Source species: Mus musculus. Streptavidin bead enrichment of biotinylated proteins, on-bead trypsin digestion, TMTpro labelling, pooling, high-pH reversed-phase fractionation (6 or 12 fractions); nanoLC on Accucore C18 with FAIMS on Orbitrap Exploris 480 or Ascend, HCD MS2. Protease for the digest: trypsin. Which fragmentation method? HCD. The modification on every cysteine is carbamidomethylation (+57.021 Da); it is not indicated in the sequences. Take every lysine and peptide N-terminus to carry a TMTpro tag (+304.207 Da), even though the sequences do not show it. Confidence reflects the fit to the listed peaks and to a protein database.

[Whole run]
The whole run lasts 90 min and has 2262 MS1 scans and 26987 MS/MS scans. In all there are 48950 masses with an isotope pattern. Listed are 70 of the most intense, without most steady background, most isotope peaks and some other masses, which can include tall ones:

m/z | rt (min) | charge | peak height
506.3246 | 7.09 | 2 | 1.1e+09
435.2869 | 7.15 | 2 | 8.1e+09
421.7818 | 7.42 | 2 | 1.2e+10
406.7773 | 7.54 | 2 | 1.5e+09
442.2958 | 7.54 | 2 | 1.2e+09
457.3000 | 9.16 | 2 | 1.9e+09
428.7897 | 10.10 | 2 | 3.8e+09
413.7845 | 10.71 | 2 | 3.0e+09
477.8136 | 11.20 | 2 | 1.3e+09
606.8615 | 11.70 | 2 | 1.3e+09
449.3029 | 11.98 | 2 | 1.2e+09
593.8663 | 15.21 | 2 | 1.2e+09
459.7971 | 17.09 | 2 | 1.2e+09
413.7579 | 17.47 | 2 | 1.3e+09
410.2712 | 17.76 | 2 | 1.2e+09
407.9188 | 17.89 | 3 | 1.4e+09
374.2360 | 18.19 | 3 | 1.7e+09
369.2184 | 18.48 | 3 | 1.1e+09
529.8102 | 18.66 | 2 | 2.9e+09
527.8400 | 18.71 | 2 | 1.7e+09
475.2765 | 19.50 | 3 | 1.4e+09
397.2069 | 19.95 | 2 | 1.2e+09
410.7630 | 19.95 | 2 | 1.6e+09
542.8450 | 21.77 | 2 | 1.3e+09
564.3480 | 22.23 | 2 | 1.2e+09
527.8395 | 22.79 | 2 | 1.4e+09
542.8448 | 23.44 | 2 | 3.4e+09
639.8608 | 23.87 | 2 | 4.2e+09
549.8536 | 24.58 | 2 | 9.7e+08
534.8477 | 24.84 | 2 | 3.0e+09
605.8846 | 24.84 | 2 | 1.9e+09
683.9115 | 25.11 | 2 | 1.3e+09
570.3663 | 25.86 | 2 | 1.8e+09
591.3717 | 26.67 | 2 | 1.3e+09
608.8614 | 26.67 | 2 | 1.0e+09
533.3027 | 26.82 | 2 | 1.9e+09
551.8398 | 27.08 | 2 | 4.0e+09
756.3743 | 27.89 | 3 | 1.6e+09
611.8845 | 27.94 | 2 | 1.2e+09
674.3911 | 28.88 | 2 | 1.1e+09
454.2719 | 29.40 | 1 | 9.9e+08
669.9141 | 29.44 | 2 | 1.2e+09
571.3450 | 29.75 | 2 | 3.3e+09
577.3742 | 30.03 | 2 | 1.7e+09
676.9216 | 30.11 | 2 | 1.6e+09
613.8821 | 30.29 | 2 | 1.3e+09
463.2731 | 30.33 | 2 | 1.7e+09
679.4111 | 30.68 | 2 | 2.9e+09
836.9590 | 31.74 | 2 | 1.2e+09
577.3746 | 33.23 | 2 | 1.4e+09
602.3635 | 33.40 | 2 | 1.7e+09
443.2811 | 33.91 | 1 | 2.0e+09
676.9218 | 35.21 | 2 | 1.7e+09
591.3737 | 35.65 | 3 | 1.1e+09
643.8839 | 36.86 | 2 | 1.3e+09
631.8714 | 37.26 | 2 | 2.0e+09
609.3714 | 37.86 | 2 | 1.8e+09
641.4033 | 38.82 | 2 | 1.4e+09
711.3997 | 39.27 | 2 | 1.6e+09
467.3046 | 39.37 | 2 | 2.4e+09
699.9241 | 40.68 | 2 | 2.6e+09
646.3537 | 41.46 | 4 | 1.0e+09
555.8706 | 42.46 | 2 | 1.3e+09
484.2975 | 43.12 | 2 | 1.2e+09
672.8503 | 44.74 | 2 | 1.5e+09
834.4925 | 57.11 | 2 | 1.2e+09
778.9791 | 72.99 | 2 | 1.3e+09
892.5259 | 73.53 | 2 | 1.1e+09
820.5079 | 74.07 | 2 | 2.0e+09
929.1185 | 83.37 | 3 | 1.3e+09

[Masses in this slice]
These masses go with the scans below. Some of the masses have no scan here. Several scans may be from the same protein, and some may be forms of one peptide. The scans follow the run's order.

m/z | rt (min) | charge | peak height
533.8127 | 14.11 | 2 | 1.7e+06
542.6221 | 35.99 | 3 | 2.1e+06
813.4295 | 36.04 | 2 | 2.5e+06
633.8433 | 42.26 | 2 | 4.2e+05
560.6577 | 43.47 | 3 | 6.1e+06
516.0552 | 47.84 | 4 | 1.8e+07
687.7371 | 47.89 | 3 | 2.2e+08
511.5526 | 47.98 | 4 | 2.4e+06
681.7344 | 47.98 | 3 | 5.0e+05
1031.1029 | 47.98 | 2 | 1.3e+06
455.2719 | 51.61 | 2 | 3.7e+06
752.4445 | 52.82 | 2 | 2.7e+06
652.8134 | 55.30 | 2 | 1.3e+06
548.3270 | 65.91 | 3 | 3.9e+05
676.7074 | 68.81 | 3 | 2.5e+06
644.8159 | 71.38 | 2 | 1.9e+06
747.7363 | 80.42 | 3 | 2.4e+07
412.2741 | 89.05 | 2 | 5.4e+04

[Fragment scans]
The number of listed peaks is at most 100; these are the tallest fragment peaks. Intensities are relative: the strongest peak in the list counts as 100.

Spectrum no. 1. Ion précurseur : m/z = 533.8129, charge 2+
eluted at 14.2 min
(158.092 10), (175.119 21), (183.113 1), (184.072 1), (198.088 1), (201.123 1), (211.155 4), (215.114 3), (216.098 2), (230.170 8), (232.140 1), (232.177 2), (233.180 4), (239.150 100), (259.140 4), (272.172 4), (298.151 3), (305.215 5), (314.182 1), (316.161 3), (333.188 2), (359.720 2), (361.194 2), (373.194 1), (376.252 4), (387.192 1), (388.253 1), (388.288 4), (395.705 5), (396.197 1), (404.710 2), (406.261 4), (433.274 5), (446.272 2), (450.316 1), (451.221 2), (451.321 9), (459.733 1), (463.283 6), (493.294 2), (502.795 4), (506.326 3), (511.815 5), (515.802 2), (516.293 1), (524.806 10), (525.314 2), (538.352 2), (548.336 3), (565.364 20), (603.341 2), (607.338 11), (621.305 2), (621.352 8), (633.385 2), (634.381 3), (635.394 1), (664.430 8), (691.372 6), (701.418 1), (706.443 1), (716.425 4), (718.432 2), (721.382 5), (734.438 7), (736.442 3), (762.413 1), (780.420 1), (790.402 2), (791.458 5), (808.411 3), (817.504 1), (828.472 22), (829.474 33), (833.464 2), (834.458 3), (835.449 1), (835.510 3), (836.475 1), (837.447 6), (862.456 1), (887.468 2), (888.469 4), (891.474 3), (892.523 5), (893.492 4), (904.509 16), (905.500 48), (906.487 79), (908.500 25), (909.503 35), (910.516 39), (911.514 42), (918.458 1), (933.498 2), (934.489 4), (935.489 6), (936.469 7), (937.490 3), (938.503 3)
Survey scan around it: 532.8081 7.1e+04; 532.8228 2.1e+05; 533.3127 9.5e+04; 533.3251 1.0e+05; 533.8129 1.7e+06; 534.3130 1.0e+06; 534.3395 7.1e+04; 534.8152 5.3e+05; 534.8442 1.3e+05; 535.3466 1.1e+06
Leading candidate: AGTSLGTR
Estimated confidence: strong
Runners-up: none
Fragment annotation: y1 +R = 175.12, y3 +GT = 333.19, y4 +L = 446.27, y7 +GTS = 691.37, b1 +A = 376.25, b2 +G = 433.27, b4 +TS = 621.35, b5 +L = 734.44, b6 +G = 791.46, y1-NH3 = 158.09, y2-NH3 = 259.14, y3-NH3 = 316.16, b4-H2O = 603.34, b5-H2O = 716.43, a3 = 506.33, a5 = 706.44, precursor-H2O++ = 524.81, intact tag = 305.22

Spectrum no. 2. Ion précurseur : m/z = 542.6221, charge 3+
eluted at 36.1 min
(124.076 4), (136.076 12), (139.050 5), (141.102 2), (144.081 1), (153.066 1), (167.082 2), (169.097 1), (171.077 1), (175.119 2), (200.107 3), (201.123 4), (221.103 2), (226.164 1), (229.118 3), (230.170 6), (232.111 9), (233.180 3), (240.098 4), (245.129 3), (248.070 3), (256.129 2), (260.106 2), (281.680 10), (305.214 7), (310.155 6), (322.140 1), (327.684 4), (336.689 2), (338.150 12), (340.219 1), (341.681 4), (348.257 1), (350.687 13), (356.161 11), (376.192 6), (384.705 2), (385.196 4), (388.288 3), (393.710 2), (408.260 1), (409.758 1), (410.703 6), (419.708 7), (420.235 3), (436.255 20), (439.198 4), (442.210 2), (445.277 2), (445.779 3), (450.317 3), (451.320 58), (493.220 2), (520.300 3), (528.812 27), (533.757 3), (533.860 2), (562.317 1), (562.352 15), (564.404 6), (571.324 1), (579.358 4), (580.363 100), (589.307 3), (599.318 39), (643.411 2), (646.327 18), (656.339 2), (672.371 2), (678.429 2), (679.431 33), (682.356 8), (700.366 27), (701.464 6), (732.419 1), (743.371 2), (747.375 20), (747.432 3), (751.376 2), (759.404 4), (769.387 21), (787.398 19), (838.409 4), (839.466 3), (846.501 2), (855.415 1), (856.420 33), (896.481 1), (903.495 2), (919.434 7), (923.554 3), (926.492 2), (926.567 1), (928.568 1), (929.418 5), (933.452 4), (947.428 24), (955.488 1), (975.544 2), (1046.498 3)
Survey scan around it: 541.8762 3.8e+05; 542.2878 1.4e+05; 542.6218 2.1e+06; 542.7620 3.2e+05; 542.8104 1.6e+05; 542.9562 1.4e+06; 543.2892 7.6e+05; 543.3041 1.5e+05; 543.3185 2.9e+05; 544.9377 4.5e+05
Leading candidate: MYTSCVEK
Estimated confidence: very strong
Runners-up: none
Fragment annotation: y1 +K = 451.32, y1++ = 226.16, y2 +E = 580.36, y3 +V = 679.43, y3++ = 340.22, y4 +C = 839.47, y4++ = 420.24, y5 +S = 926.49, b1 +M = 436.26, b2 +Y = 599.32, b3 +T = 700.37, b4 +S = 787.40, b5 +C = 947.43, b6 +V = 1046.50, y2-H2O = 562.35, y2-H2O++ = 281.68, b3-H2O = 682.36, b4-H2O = 769.39, b5-H2O = 929.42, a1 = 408.26, a2 = 571.32, a3 = 672.37, a4 = 759.40, a5 = 919.43, int(VE-CO) = 201.12, int(VE) = 229.12, int(CV-CO) = 232.11, int(SC) = 248.07, int(CV) = 260.11, imm. Y = 136.08, intact tag = 305.21

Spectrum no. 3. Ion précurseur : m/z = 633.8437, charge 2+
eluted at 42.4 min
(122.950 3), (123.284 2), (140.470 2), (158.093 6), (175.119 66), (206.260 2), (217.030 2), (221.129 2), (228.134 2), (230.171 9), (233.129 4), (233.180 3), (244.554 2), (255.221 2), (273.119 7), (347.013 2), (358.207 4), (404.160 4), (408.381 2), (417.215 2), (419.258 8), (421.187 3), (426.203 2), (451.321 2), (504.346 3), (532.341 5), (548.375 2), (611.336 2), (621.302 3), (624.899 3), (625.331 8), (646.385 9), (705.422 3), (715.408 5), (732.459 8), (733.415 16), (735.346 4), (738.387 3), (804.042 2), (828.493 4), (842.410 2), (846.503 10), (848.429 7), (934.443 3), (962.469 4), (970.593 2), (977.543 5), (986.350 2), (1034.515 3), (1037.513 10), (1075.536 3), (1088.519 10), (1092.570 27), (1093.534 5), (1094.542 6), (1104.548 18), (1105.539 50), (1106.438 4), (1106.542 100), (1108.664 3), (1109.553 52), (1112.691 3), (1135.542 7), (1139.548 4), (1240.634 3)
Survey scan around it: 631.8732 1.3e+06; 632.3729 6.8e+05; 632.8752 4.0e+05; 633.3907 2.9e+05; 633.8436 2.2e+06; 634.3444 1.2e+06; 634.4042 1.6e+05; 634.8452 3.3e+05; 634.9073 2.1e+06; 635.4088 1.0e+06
Leading candidate: NLNSLMDR
Estimated confidence: very strong
Runners-up: none
Fragment annotation: y1 +R = 175.12, y3 +MD = 421.19, y5 +SL = 621.30, y6 +N = 735.35, y7 +L = 848.43, b1 +N = 419.26, b2 +L = 532.34, b3 +N = 646.39, b4 +S = 733.42, b5 +L = 846.50, b6 +M = 977.54, b7 +D = 1092.57, y1-NH3 = 158.09, y2-NH3 = 273.12, y3-NH3 = 404.16, b4-H2O = 715.41, b5-H2O = 828.49, b7-NH3 = 1075.54, a2 = 504.35, a4 = 705.42, precursor-NH3++ = 625.33

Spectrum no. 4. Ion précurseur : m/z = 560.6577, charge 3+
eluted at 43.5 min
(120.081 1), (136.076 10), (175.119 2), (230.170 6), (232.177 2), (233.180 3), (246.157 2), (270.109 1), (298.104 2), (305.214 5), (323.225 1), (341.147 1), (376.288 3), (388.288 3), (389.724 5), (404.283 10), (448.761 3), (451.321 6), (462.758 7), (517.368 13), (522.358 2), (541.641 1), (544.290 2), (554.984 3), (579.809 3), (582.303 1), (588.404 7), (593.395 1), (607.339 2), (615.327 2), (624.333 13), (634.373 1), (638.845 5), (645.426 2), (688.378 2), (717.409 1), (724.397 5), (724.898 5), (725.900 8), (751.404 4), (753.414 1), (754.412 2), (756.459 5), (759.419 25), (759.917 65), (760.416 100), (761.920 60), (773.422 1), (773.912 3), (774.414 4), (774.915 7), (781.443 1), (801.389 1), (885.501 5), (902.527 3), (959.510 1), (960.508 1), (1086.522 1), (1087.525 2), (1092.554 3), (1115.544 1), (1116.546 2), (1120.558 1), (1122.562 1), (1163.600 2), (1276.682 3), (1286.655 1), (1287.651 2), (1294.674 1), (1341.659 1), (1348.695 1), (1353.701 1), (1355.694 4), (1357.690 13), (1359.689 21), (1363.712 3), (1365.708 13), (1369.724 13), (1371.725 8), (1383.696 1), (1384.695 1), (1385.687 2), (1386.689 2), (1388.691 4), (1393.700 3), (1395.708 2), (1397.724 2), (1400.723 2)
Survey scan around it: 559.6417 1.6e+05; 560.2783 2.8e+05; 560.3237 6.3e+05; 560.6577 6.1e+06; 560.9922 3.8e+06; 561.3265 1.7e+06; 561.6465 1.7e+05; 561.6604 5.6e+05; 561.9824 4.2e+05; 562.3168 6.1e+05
Leading candidate: unidentified

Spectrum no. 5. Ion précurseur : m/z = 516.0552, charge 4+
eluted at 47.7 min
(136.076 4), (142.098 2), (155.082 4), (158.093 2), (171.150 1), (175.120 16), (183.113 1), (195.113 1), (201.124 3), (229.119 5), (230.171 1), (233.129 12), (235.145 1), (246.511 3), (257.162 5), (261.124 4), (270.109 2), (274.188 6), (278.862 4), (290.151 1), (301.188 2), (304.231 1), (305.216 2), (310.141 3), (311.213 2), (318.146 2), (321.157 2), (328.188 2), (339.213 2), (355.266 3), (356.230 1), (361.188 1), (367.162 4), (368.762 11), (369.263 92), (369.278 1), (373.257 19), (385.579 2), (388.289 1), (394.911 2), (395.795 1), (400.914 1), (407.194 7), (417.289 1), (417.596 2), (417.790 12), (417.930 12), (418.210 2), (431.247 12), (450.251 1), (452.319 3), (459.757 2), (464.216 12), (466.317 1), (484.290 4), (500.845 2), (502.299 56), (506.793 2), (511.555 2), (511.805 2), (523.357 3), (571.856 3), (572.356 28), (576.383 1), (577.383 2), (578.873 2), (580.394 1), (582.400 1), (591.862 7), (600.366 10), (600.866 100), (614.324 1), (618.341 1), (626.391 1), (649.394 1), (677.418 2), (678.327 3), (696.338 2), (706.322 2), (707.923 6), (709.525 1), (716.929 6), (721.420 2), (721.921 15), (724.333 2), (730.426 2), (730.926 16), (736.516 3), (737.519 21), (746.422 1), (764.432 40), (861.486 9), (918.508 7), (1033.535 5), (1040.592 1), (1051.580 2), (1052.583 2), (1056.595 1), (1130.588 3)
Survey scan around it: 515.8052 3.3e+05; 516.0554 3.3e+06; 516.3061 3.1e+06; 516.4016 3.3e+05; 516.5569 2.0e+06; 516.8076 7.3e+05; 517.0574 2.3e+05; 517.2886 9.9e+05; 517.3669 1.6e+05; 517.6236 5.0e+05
Leading candidate: KPPPDGPYVEVVR
Estimated confidence: very strong
Runners-up: none
Fragment annotation: y1 +R = 175.12, y2 +V = 274.19, y3 +V = 373.26, y4 +E = 502.30, y5++ +V = 301.19, y6 +Y = 764.43, y7 +P = 861.49, y7++ = 431.25, y8 +G = 918.51, y8++ = 459.76, y9 +D = 1033.54, y10 +P = 1130.59, y11++ +P = 614.32, b1 +K = 737.52, b1++ = 369.26, b2++ +P = 417.79, b3++ +P = 466.32, b5++ +PD = 572.36, b6++ +G = 600.87, b7++ +P = 649.39, b8++ +Y = 730.93, y1-NH3 = 158.09, y2-NH3 = 257.16, y3-NH3 = 356.23, y4-H2O = 484.29, y6-H2O = 746.42, b6-H2O++ = 591.86, b8-H2O++ = 721.92, a1 = 709.53, precursor-H2O++++ = 511.56, precursor-NH3++++ = 511.81, int(GP) = 155.08, int(PP) = 195.11, int(VE-CO) = 201.12, int(VE) = 229.12, int(PY-CO) = 233.13, int(PY) = 261.12, int(PDG) = 270.11, int(PPD) = 310.14, int(GPY) = 318.15, int(VEV) = 328.19, int(PPDG) = 367.16, int(PPPD) = 407.19, int(PPPDG) = 464.22, imm. Y = 136.08, intact tag = 305.22

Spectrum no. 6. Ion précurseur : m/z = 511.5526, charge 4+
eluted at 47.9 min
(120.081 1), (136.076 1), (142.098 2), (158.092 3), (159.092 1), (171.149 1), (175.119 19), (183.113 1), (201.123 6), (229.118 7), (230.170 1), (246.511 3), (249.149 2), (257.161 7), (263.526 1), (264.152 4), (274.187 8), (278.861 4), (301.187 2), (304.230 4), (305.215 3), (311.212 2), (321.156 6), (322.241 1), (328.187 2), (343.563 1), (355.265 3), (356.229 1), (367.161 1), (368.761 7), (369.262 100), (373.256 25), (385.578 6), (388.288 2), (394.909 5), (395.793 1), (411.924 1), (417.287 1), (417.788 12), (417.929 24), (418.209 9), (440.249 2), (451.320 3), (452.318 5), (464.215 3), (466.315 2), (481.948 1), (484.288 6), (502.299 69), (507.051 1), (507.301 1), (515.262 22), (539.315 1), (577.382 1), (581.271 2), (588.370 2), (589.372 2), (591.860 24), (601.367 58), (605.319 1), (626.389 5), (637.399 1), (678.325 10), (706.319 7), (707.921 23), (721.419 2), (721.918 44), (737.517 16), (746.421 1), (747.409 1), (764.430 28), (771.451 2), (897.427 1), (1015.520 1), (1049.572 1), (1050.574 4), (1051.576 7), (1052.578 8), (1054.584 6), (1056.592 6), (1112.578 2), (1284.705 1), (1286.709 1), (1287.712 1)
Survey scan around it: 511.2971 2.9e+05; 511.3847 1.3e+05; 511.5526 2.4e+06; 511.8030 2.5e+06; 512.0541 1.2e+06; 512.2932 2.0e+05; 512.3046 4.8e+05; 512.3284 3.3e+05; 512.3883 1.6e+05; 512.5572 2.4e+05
Relative to scan 5, the neutral mass is about 18.01 Da lighter. The peaks in common include scan 5's b2++, b3++, y1, y2, y3, y4, y5++ and y6. Shifted by that mass, divided by the ion's charge: scan 5's b6++ to 591.86, b8++ to 721.92, y9 to 1015.52, y10 to 1112.58, y11++ to 605.32.
Leading candidate: KPPPD[Dehydrated]GPYVEVVR
Estimated confidence: strong
Runners-up: none
Fragment annotation: y1 +R = 175.12, y2 +V = 274.19, y3 +V = 373.26, y4 +E = 502.30, y5 +V = 601.37, y5++ = 301.19, y6 +Y = 764.43, y9 +D[Dehydrated]GP = 1015.52, y10 +P = 1112.58, y11++ +P = 605.32, b1 +K = 737.52, b1++ = 369.26, b2++ +P = 417.79, b3++ +P = 466.32, b6++ +PD[Dehydrated]G = 591.86, b8++ +PY = 721.92, b9++ +V = 771.45, y1-NH3 = 158.09, y2-NH3 = 257.16, y3-NH3 = 356.23, y4-H2O = 484.29, y6-H2O = 746.42, y6-NH3 = 747.41, precursor-H2O++++ = 507.05, precursor-NH3++++ = 507.30, int(VE-CO) = 201.12, int(VE) = 229.12, int(VEV) = 328.19, imm. Y = 136.08, intact tag = 305.22

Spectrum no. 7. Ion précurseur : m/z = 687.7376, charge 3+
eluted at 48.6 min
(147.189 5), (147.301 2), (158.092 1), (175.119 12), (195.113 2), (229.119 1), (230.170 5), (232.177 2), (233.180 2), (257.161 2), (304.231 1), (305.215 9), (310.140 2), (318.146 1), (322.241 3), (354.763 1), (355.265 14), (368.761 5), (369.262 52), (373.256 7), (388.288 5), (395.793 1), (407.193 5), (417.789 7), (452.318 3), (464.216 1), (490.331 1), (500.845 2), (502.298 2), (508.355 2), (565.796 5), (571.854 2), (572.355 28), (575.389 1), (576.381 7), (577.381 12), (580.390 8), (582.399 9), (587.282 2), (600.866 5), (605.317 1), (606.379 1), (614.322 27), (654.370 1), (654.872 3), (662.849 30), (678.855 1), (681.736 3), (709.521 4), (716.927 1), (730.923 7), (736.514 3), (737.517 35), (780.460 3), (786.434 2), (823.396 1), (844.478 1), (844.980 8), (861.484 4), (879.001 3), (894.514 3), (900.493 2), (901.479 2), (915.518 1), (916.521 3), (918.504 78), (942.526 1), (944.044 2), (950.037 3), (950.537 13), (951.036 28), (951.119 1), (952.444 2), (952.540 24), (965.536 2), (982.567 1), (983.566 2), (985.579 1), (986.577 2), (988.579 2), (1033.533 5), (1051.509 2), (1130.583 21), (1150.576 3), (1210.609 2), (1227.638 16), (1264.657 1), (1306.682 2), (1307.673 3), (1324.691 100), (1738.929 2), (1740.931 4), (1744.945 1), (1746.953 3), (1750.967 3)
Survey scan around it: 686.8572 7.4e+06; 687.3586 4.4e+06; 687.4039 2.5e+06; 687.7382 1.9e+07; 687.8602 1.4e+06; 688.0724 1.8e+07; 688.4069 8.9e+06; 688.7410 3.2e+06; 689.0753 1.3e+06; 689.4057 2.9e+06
Same neutral mass as scan 5, in a different charge state. Shared peaks include scan 5's y1, y3, y4, y7, y8, y9, y10 and y11++.
Leading candidate: KPPPDGPYVEVVR
Estimated confidence: very strong
Runners-up: none
Fragment annotation: y1 +R = 175.12, y3 +VV = 373.26, y4 +E = 502.30, y7 +PYV = 861.48, y8 +G = 918.50, y9 +D = 1033.53, y10 +P = 1130.58, y10++ = 565.80, y11 +P = 1227.64, y11++ = 614.32, y12 +P = 1324.69, y12++ = 662.85, b1 +K = 737.52, b1++ = 369.26, b2++ +P = 417.79, b5++ +PPD = 572.36, b6++ +G = 600.87, b8++ +PY = 730.92, b9++ +V = 780.46, b10++ +E = 844.98, b11++ +V = 894.51, b12++ +V = 944.04, y1-NH3 = 158.09, y2-NH3 = 257.16, y8-H2O = 900.49, y8-NH3 = 901.48, y11-NH3 = 1210.61, y11-H2O++ = 605.32, y12-H2O = 1306.68, y12-NH3 = 1307.67, a1 = 709.52, precursor-H2O+++ = 681.74, int(PP) = 195.11, int(VE) = 229.12, int(PPD) = 310.14, int(GPY) = 318.15, int(PPPD) = 407.19, int(PPPDG) = 464.22, intact tag = 305.22

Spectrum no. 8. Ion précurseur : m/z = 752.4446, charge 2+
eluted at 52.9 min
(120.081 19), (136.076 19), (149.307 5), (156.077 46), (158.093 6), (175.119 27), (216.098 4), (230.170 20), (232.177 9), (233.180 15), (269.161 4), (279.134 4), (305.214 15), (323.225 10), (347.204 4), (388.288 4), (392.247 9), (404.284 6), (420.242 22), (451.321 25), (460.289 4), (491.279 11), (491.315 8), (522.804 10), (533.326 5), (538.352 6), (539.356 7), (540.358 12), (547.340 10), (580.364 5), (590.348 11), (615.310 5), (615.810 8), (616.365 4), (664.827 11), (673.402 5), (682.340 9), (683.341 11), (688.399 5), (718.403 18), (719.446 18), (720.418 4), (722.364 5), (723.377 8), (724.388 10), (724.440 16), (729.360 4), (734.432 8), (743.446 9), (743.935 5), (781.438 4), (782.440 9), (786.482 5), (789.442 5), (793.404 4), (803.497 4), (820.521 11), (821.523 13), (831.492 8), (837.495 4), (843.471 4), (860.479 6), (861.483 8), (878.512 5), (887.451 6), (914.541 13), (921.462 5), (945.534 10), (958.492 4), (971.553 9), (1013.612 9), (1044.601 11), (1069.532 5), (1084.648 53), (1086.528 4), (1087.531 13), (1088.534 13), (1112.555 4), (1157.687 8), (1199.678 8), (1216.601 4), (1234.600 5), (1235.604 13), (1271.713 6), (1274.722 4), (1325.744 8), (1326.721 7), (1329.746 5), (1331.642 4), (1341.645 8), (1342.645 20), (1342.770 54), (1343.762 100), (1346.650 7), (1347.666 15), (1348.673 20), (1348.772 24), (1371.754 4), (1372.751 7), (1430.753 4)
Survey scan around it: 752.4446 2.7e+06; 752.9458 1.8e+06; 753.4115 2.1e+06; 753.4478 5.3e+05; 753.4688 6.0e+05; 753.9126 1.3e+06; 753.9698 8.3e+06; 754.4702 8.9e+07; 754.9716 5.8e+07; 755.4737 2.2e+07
Leading candidate: DAVQLNVIATR
Estimated confidence: very strong
Runners-up: none
Fragment annotation: y1 +R = 175.12, y3 +AT = 347.20, y4 +I = 460.29, y6 +NV = 673.40, y7 +L = 786.48, y8 +Q = 914.54, y9 +V = 1013.61, y10 +A = 1084.65, b1 +D = 420.24, b2 +A = 491.28, b3 +V = 590.35, b4 +Q = 718.40, b5 +L = 831.49, b6 +N = 945.53, b7 +V = 1044.60, b8 +I = 1157.69, y1-NH3 = 158.09, a1 = 392.25, a5 = 803.50, precursor-H2O++ = 743.45, precursor-NH3++ = 743.94, intact tag = 305.21

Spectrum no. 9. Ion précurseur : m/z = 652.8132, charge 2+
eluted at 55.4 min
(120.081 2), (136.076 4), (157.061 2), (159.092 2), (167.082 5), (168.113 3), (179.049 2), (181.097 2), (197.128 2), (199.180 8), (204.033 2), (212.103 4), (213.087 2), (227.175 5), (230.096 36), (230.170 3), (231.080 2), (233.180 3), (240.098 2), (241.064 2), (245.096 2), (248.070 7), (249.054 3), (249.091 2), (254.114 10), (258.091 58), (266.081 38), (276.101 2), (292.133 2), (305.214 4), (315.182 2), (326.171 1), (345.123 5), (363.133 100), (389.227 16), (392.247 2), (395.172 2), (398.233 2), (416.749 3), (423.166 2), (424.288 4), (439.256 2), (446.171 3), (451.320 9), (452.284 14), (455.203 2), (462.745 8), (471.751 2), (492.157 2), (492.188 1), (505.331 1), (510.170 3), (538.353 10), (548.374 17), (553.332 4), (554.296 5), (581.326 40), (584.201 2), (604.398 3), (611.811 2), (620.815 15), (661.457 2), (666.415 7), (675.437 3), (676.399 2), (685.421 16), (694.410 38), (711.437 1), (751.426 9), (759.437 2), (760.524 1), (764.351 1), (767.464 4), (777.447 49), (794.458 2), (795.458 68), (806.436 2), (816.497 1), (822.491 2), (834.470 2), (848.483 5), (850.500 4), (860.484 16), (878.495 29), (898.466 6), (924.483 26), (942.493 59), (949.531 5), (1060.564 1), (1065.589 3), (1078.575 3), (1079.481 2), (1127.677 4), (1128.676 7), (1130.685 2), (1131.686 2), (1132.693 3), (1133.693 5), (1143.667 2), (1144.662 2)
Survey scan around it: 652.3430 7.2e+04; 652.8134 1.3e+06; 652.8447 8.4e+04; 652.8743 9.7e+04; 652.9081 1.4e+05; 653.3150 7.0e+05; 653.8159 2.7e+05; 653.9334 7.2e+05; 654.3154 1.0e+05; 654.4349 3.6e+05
Leading candidate: FELTM[Oxidation]PCS
Estimated confidence: very strong
Runners-up: none
Fragment annotation: y2 +CS = 266.08, y3 +P = 363.13, y4 +M[Oxidation] = 510.17, b1 +F = 452.28, b2 +E = 581.33, b3 +L = 694.41, b4 +T = 795.46, b5 +M[Oxidation] = 942.49, y2-H2O = 248.07, y3-H2O = 345.12, y4-CH4SO = 446.17, y4-H2O = 492.16, b3-H2O = 676.40, b4-H2O = 777.45, b5-CH4SO = 878.50, b5-H2O = 924.48, a1 = 424.29, a2 = 553.33, a3 = 666.42, a4 = 767.46, precursor-CH4SO++ = 620.82, int(PC-CO) = 230.10, int(TM[Oxidation]-H2O) = 231.08, int(M[Oxidation]P) = 245.10, int(TM[Oxidation]) = 249.09, int(PC) = 258.09, imm. F = 120.08, intact tag = 305.21

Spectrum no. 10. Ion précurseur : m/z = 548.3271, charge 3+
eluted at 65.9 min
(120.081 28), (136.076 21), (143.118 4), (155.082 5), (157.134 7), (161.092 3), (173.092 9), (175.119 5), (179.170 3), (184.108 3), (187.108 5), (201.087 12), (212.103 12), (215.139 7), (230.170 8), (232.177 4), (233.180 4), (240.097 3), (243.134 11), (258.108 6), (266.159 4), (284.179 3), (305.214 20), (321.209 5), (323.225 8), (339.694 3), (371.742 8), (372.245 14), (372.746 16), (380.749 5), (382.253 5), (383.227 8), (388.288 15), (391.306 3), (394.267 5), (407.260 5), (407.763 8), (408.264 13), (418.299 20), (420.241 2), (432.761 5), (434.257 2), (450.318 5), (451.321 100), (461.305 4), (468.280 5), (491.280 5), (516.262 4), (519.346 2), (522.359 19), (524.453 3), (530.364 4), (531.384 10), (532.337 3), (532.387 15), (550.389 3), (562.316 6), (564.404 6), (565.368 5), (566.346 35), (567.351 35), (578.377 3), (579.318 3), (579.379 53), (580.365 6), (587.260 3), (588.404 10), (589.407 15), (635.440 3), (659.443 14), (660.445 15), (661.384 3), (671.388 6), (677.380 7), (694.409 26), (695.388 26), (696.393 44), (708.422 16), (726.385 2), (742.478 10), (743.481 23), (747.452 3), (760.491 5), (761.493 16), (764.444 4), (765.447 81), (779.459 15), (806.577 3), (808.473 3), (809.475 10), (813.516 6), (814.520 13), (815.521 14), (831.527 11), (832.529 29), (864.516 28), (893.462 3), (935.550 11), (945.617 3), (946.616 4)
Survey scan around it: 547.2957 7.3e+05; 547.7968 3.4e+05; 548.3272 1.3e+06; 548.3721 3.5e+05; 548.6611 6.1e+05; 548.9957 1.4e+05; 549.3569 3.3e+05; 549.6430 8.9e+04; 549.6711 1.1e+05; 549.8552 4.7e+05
Leading candidate: IEFAVAEGAK
Estimated confidence: very strong
Runners-up: none
Fragment annotation: y1 +K = 451.32, y2 +A = 522.36, y3 +G = 579.38, y4 +E = 708.42, y5 +A = 779.46, b1 +I = 418.30, b3 +EF = 694.41, b4 +A = 765.45, b5 +V = 864.52, b6 +A = 935.55, a2 = 519.35, int(AEG-H2O) = 240.10, int(AEG) = 258.11, imm. F = 120.08, intact tag = 305.21

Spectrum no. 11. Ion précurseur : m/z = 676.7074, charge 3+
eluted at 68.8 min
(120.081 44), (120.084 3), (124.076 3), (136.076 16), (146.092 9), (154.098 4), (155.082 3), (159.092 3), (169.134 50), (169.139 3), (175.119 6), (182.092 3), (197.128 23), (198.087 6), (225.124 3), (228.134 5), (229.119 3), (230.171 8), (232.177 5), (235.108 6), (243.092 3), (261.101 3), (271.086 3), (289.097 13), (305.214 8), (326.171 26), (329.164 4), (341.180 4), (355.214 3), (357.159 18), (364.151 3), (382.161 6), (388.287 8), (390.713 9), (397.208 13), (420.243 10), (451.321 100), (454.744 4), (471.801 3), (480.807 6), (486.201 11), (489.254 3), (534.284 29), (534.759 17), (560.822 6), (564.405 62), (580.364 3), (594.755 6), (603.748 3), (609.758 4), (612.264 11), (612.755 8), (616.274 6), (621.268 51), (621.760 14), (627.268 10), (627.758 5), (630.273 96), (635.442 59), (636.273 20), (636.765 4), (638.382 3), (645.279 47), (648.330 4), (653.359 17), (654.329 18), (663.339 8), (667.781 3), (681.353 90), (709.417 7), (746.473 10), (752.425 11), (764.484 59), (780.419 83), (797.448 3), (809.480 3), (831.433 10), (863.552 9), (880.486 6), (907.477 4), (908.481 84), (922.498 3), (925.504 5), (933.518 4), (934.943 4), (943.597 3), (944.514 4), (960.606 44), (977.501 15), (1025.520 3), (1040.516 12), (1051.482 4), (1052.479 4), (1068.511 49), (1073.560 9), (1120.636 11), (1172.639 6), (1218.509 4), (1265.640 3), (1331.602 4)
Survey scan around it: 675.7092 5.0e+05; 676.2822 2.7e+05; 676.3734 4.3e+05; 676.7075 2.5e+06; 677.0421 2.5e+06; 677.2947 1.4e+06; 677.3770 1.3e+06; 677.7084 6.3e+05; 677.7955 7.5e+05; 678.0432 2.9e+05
Leading candidate: DNFVQCPVEALK
Estimated confidence: very strong
Runners-up: none
Fragment annotation: y1 +K = 451.32, y2 +L = 564.41, y3 +A = 635.44, y4 +E = 764.48, y5 +V = 863.55, y6 +P = 960.61, y6++ = 480.81, y7 +C = 1120.64, y7++ = 560.82, b1 +D = 420.24, b2 +N = 534.28, b3 +F = 681.35, b4 +V = 780.42, b5 +Q = 908.48, b6 +C = 1068.51, y4-H2O = 746.47, y6-H2O++ = 471.80, b3-H2O = 663.34, b6-NH3 = 1051.48, a3 = 653.36, a4 = 752.43, a5 = 880.49, a6 = 1040.52, int(PV-CO) = 169.13, int(PV) = 197.13, int(VQ) = 228.13, int(VE) = 229.12, int(QC-CO) = 261.10, int(QC) = 289.10, int(PVE) = 326.17, int(CPV) = 357.16, int(PVEA) = 397.21, int(CPVE) = 486.20, imm. F = 120.08, intact tag = 305.21, b6-NH3 M+1 = 1052.48

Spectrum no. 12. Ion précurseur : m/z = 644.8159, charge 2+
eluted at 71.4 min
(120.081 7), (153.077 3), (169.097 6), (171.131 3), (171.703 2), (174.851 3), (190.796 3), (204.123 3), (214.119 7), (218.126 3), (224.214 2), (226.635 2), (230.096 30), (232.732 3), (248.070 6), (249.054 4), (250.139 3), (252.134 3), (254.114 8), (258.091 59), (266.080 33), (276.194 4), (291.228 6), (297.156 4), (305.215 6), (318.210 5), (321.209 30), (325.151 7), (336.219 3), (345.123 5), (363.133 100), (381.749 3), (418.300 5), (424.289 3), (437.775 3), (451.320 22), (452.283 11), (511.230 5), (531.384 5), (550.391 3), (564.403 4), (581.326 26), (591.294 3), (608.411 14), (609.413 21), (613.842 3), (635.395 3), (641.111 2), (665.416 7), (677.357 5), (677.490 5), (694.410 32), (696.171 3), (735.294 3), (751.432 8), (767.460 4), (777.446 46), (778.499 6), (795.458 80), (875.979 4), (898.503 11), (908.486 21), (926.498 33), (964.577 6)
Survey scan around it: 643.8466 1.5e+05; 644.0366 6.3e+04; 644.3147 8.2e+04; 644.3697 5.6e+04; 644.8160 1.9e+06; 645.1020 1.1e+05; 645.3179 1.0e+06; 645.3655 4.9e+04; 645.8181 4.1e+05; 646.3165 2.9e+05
Against scan 9, this peptide measures about 15.99 Da lighter. Shared peaks include that scan's b1, b2, b3, b4, y2 and y3. Moved by the same mass: that scan's b5 to 926.50.
Leading candidate: FELTMPCS
Estimated confidence: very strong
Runners-up: none
Fragment annotation: y2 +CS = 266.08, y3 +P = 363.13, b1 +F = 452.28, b2 +E = 581.33, b3 +L = 694.41, b4 +T = 795.46, b5 +M = 926.50, y2-H2O = 248.07, y3-H2O = 345.12, b4-H2O = 777.45, b5-H2O = 908.49, a1 = 424.29, a4 = 767.46, a5 = 898.50, int(PC-CO) = 230.10, int(PC) = 258.09, imm. F = 120.08, intact tag = 305.22

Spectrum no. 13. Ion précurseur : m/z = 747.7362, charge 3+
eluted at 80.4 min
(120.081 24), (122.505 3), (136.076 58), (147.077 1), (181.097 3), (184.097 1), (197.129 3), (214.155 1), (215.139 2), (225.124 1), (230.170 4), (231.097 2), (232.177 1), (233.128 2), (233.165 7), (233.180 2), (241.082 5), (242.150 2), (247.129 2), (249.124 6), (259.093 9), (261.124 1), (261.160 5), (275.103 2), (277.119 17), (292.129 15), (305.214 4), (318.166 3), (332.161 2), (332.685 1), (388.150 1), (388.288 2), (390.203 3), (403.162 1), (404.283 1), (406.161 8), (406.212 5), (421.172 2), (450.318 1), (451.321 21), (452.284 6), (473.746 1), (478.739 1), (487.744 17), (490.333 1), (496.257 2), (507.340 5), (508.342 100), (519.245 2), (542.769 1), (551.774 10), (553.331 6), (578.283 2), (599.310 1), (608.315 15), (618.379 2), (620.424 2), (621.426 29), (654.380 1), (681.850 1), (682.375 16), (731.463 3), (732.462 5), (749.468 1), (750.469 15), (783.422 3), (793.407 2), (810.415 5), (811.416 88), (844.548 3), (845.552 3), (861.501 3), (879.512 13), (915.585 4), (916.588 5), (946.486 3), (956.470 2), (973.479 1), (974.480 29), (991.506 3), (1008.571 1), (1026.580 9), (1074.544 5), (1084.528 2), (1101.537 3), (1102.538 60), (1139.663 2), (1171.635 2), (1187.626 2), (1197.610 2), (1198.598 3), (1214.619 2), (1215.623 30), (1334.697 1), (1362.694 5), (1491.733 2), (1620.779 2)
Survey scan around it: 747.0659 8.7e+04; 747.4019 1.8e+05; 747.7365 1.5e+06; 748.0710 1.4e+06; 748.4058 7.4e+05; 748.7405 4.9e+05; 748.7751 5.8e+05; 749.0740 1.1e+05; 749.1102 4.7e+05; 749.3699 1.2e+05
Leading candidate: FTEEYQLFEELGK
Estimated confidence: very strong
Runners-up: none
Fragment annotation: y1 +K = 451.32, y2 +G = 508.34, y3 +L = 621.43, y4 +E = 750.47, y5 +E = 879.51, y6 +F = 1026.58, y7 +L = 1139.66, b1 +F = 452.28, b2 +T = 553.33, b3 +E = 682.38, b4 +E = 811.42, b5 +Y = 974.48, b6 +Q = 1102.54, b7 +L = 1215.62, b8 +F = 1362.69, b9 +E = 1491.73, b10 +E = 1620.78, y2-H2O = 490.33, y4-H2O = 732.46, y5-H2O = 861.50, y6-H2O = 1008.57, b4-H2O = 793.41, b5-H2O = 956.47, b6-H2O = 1084.53, b7-H2O = 1197.61, b7-NH3 = 1198.60, a3 = 654.38, a4 = 783.42, a5 = 946.49, a6 = 1074.54, a7 = 1187.63, a8 = 1334.70, int(QL-CO) = 214.16, int(TE) = 231.10, int(LF-CO) = 233.17, int(EE-H2O) = 241.08, int(QL) = 242.15, int(FE-CO) = 249.12, int(EE) = 259.09, int(LF) = 261.16, int(FE) = 277.12, int(YQ) = 292.13, int(FEE-H2O) = 388.15, int(LFE) = 390.20, int(EYQ-H2O) = 403.16, int(FEE) = 406.16, int(EYQ) = 421.17, int(LFEE) = 519.25, imm. F = 120.08, imm. Y = 136.08, intact tag = 305.21

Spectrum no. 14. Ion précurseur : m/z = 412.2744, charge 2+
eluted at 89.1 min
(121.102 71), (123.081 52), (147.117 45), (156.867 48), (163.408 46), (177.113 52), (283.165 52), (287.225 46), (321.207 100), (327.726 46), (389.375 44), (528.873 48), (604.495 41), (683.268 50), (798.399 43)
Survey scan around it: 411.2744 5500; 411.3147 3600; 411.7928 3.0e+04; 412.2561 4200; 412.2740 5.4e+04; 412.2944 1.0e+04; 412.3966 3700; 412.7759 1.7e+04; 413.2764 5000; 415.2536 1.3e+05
Leading candidate: unidentified

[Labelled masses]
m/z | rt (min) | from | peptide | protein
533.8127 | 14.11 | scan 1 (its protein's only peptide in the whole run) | AGTSLGTR | Ndufa4l2 (rests on one peptide)
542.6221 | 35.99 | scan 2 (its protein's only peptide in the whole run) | MYTSCVEK | Uqcc1 (rests on one peptide)
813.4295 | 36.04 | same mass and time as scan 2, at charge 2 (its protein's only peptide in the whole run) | MYTSCVEK | Uqcc1 (rests on one peptide)
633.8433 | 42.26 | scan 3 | NLNSLMDR | Endod1
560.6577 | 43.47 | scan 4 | unknown | -
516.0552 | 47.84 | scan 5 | KPPPDGPYVEVVR | Gsta4
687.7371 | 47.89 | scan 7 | KPPPDGPYVEVVR | Gsta4
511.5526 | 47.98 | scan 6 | KPPPD[Dehydrated]GPYVEVVR | Gsta4
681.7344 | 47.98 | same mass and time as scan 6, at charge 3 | KPPPD[Dehydrated]GPYVEVVR | Gsta4
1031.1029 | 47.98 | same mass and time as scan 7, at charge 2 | KPPPDGPYVEVVR | Gsta4
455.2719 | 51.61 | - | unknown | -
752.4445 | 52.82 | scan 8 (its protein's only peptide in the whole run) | DAVQLNVIATR | Far1 (rests on one peptide)
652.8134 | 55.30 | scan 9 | FELTM[Oxidation]PCS | Farsb
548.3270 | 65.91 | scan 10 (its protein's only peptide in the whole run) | IEFAVAEGAK | Pkn2 (rests on one peptide)
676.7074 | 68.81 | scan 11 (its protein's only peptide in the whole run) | DNFVQCPVEALK | Noct (rests on one peptide)
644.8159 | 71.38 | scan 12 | FELTMPCS | Farsb
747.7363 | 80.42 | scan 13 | FTEEYQLFEELGK | Camk2a
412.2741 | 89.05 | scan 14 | unknown | -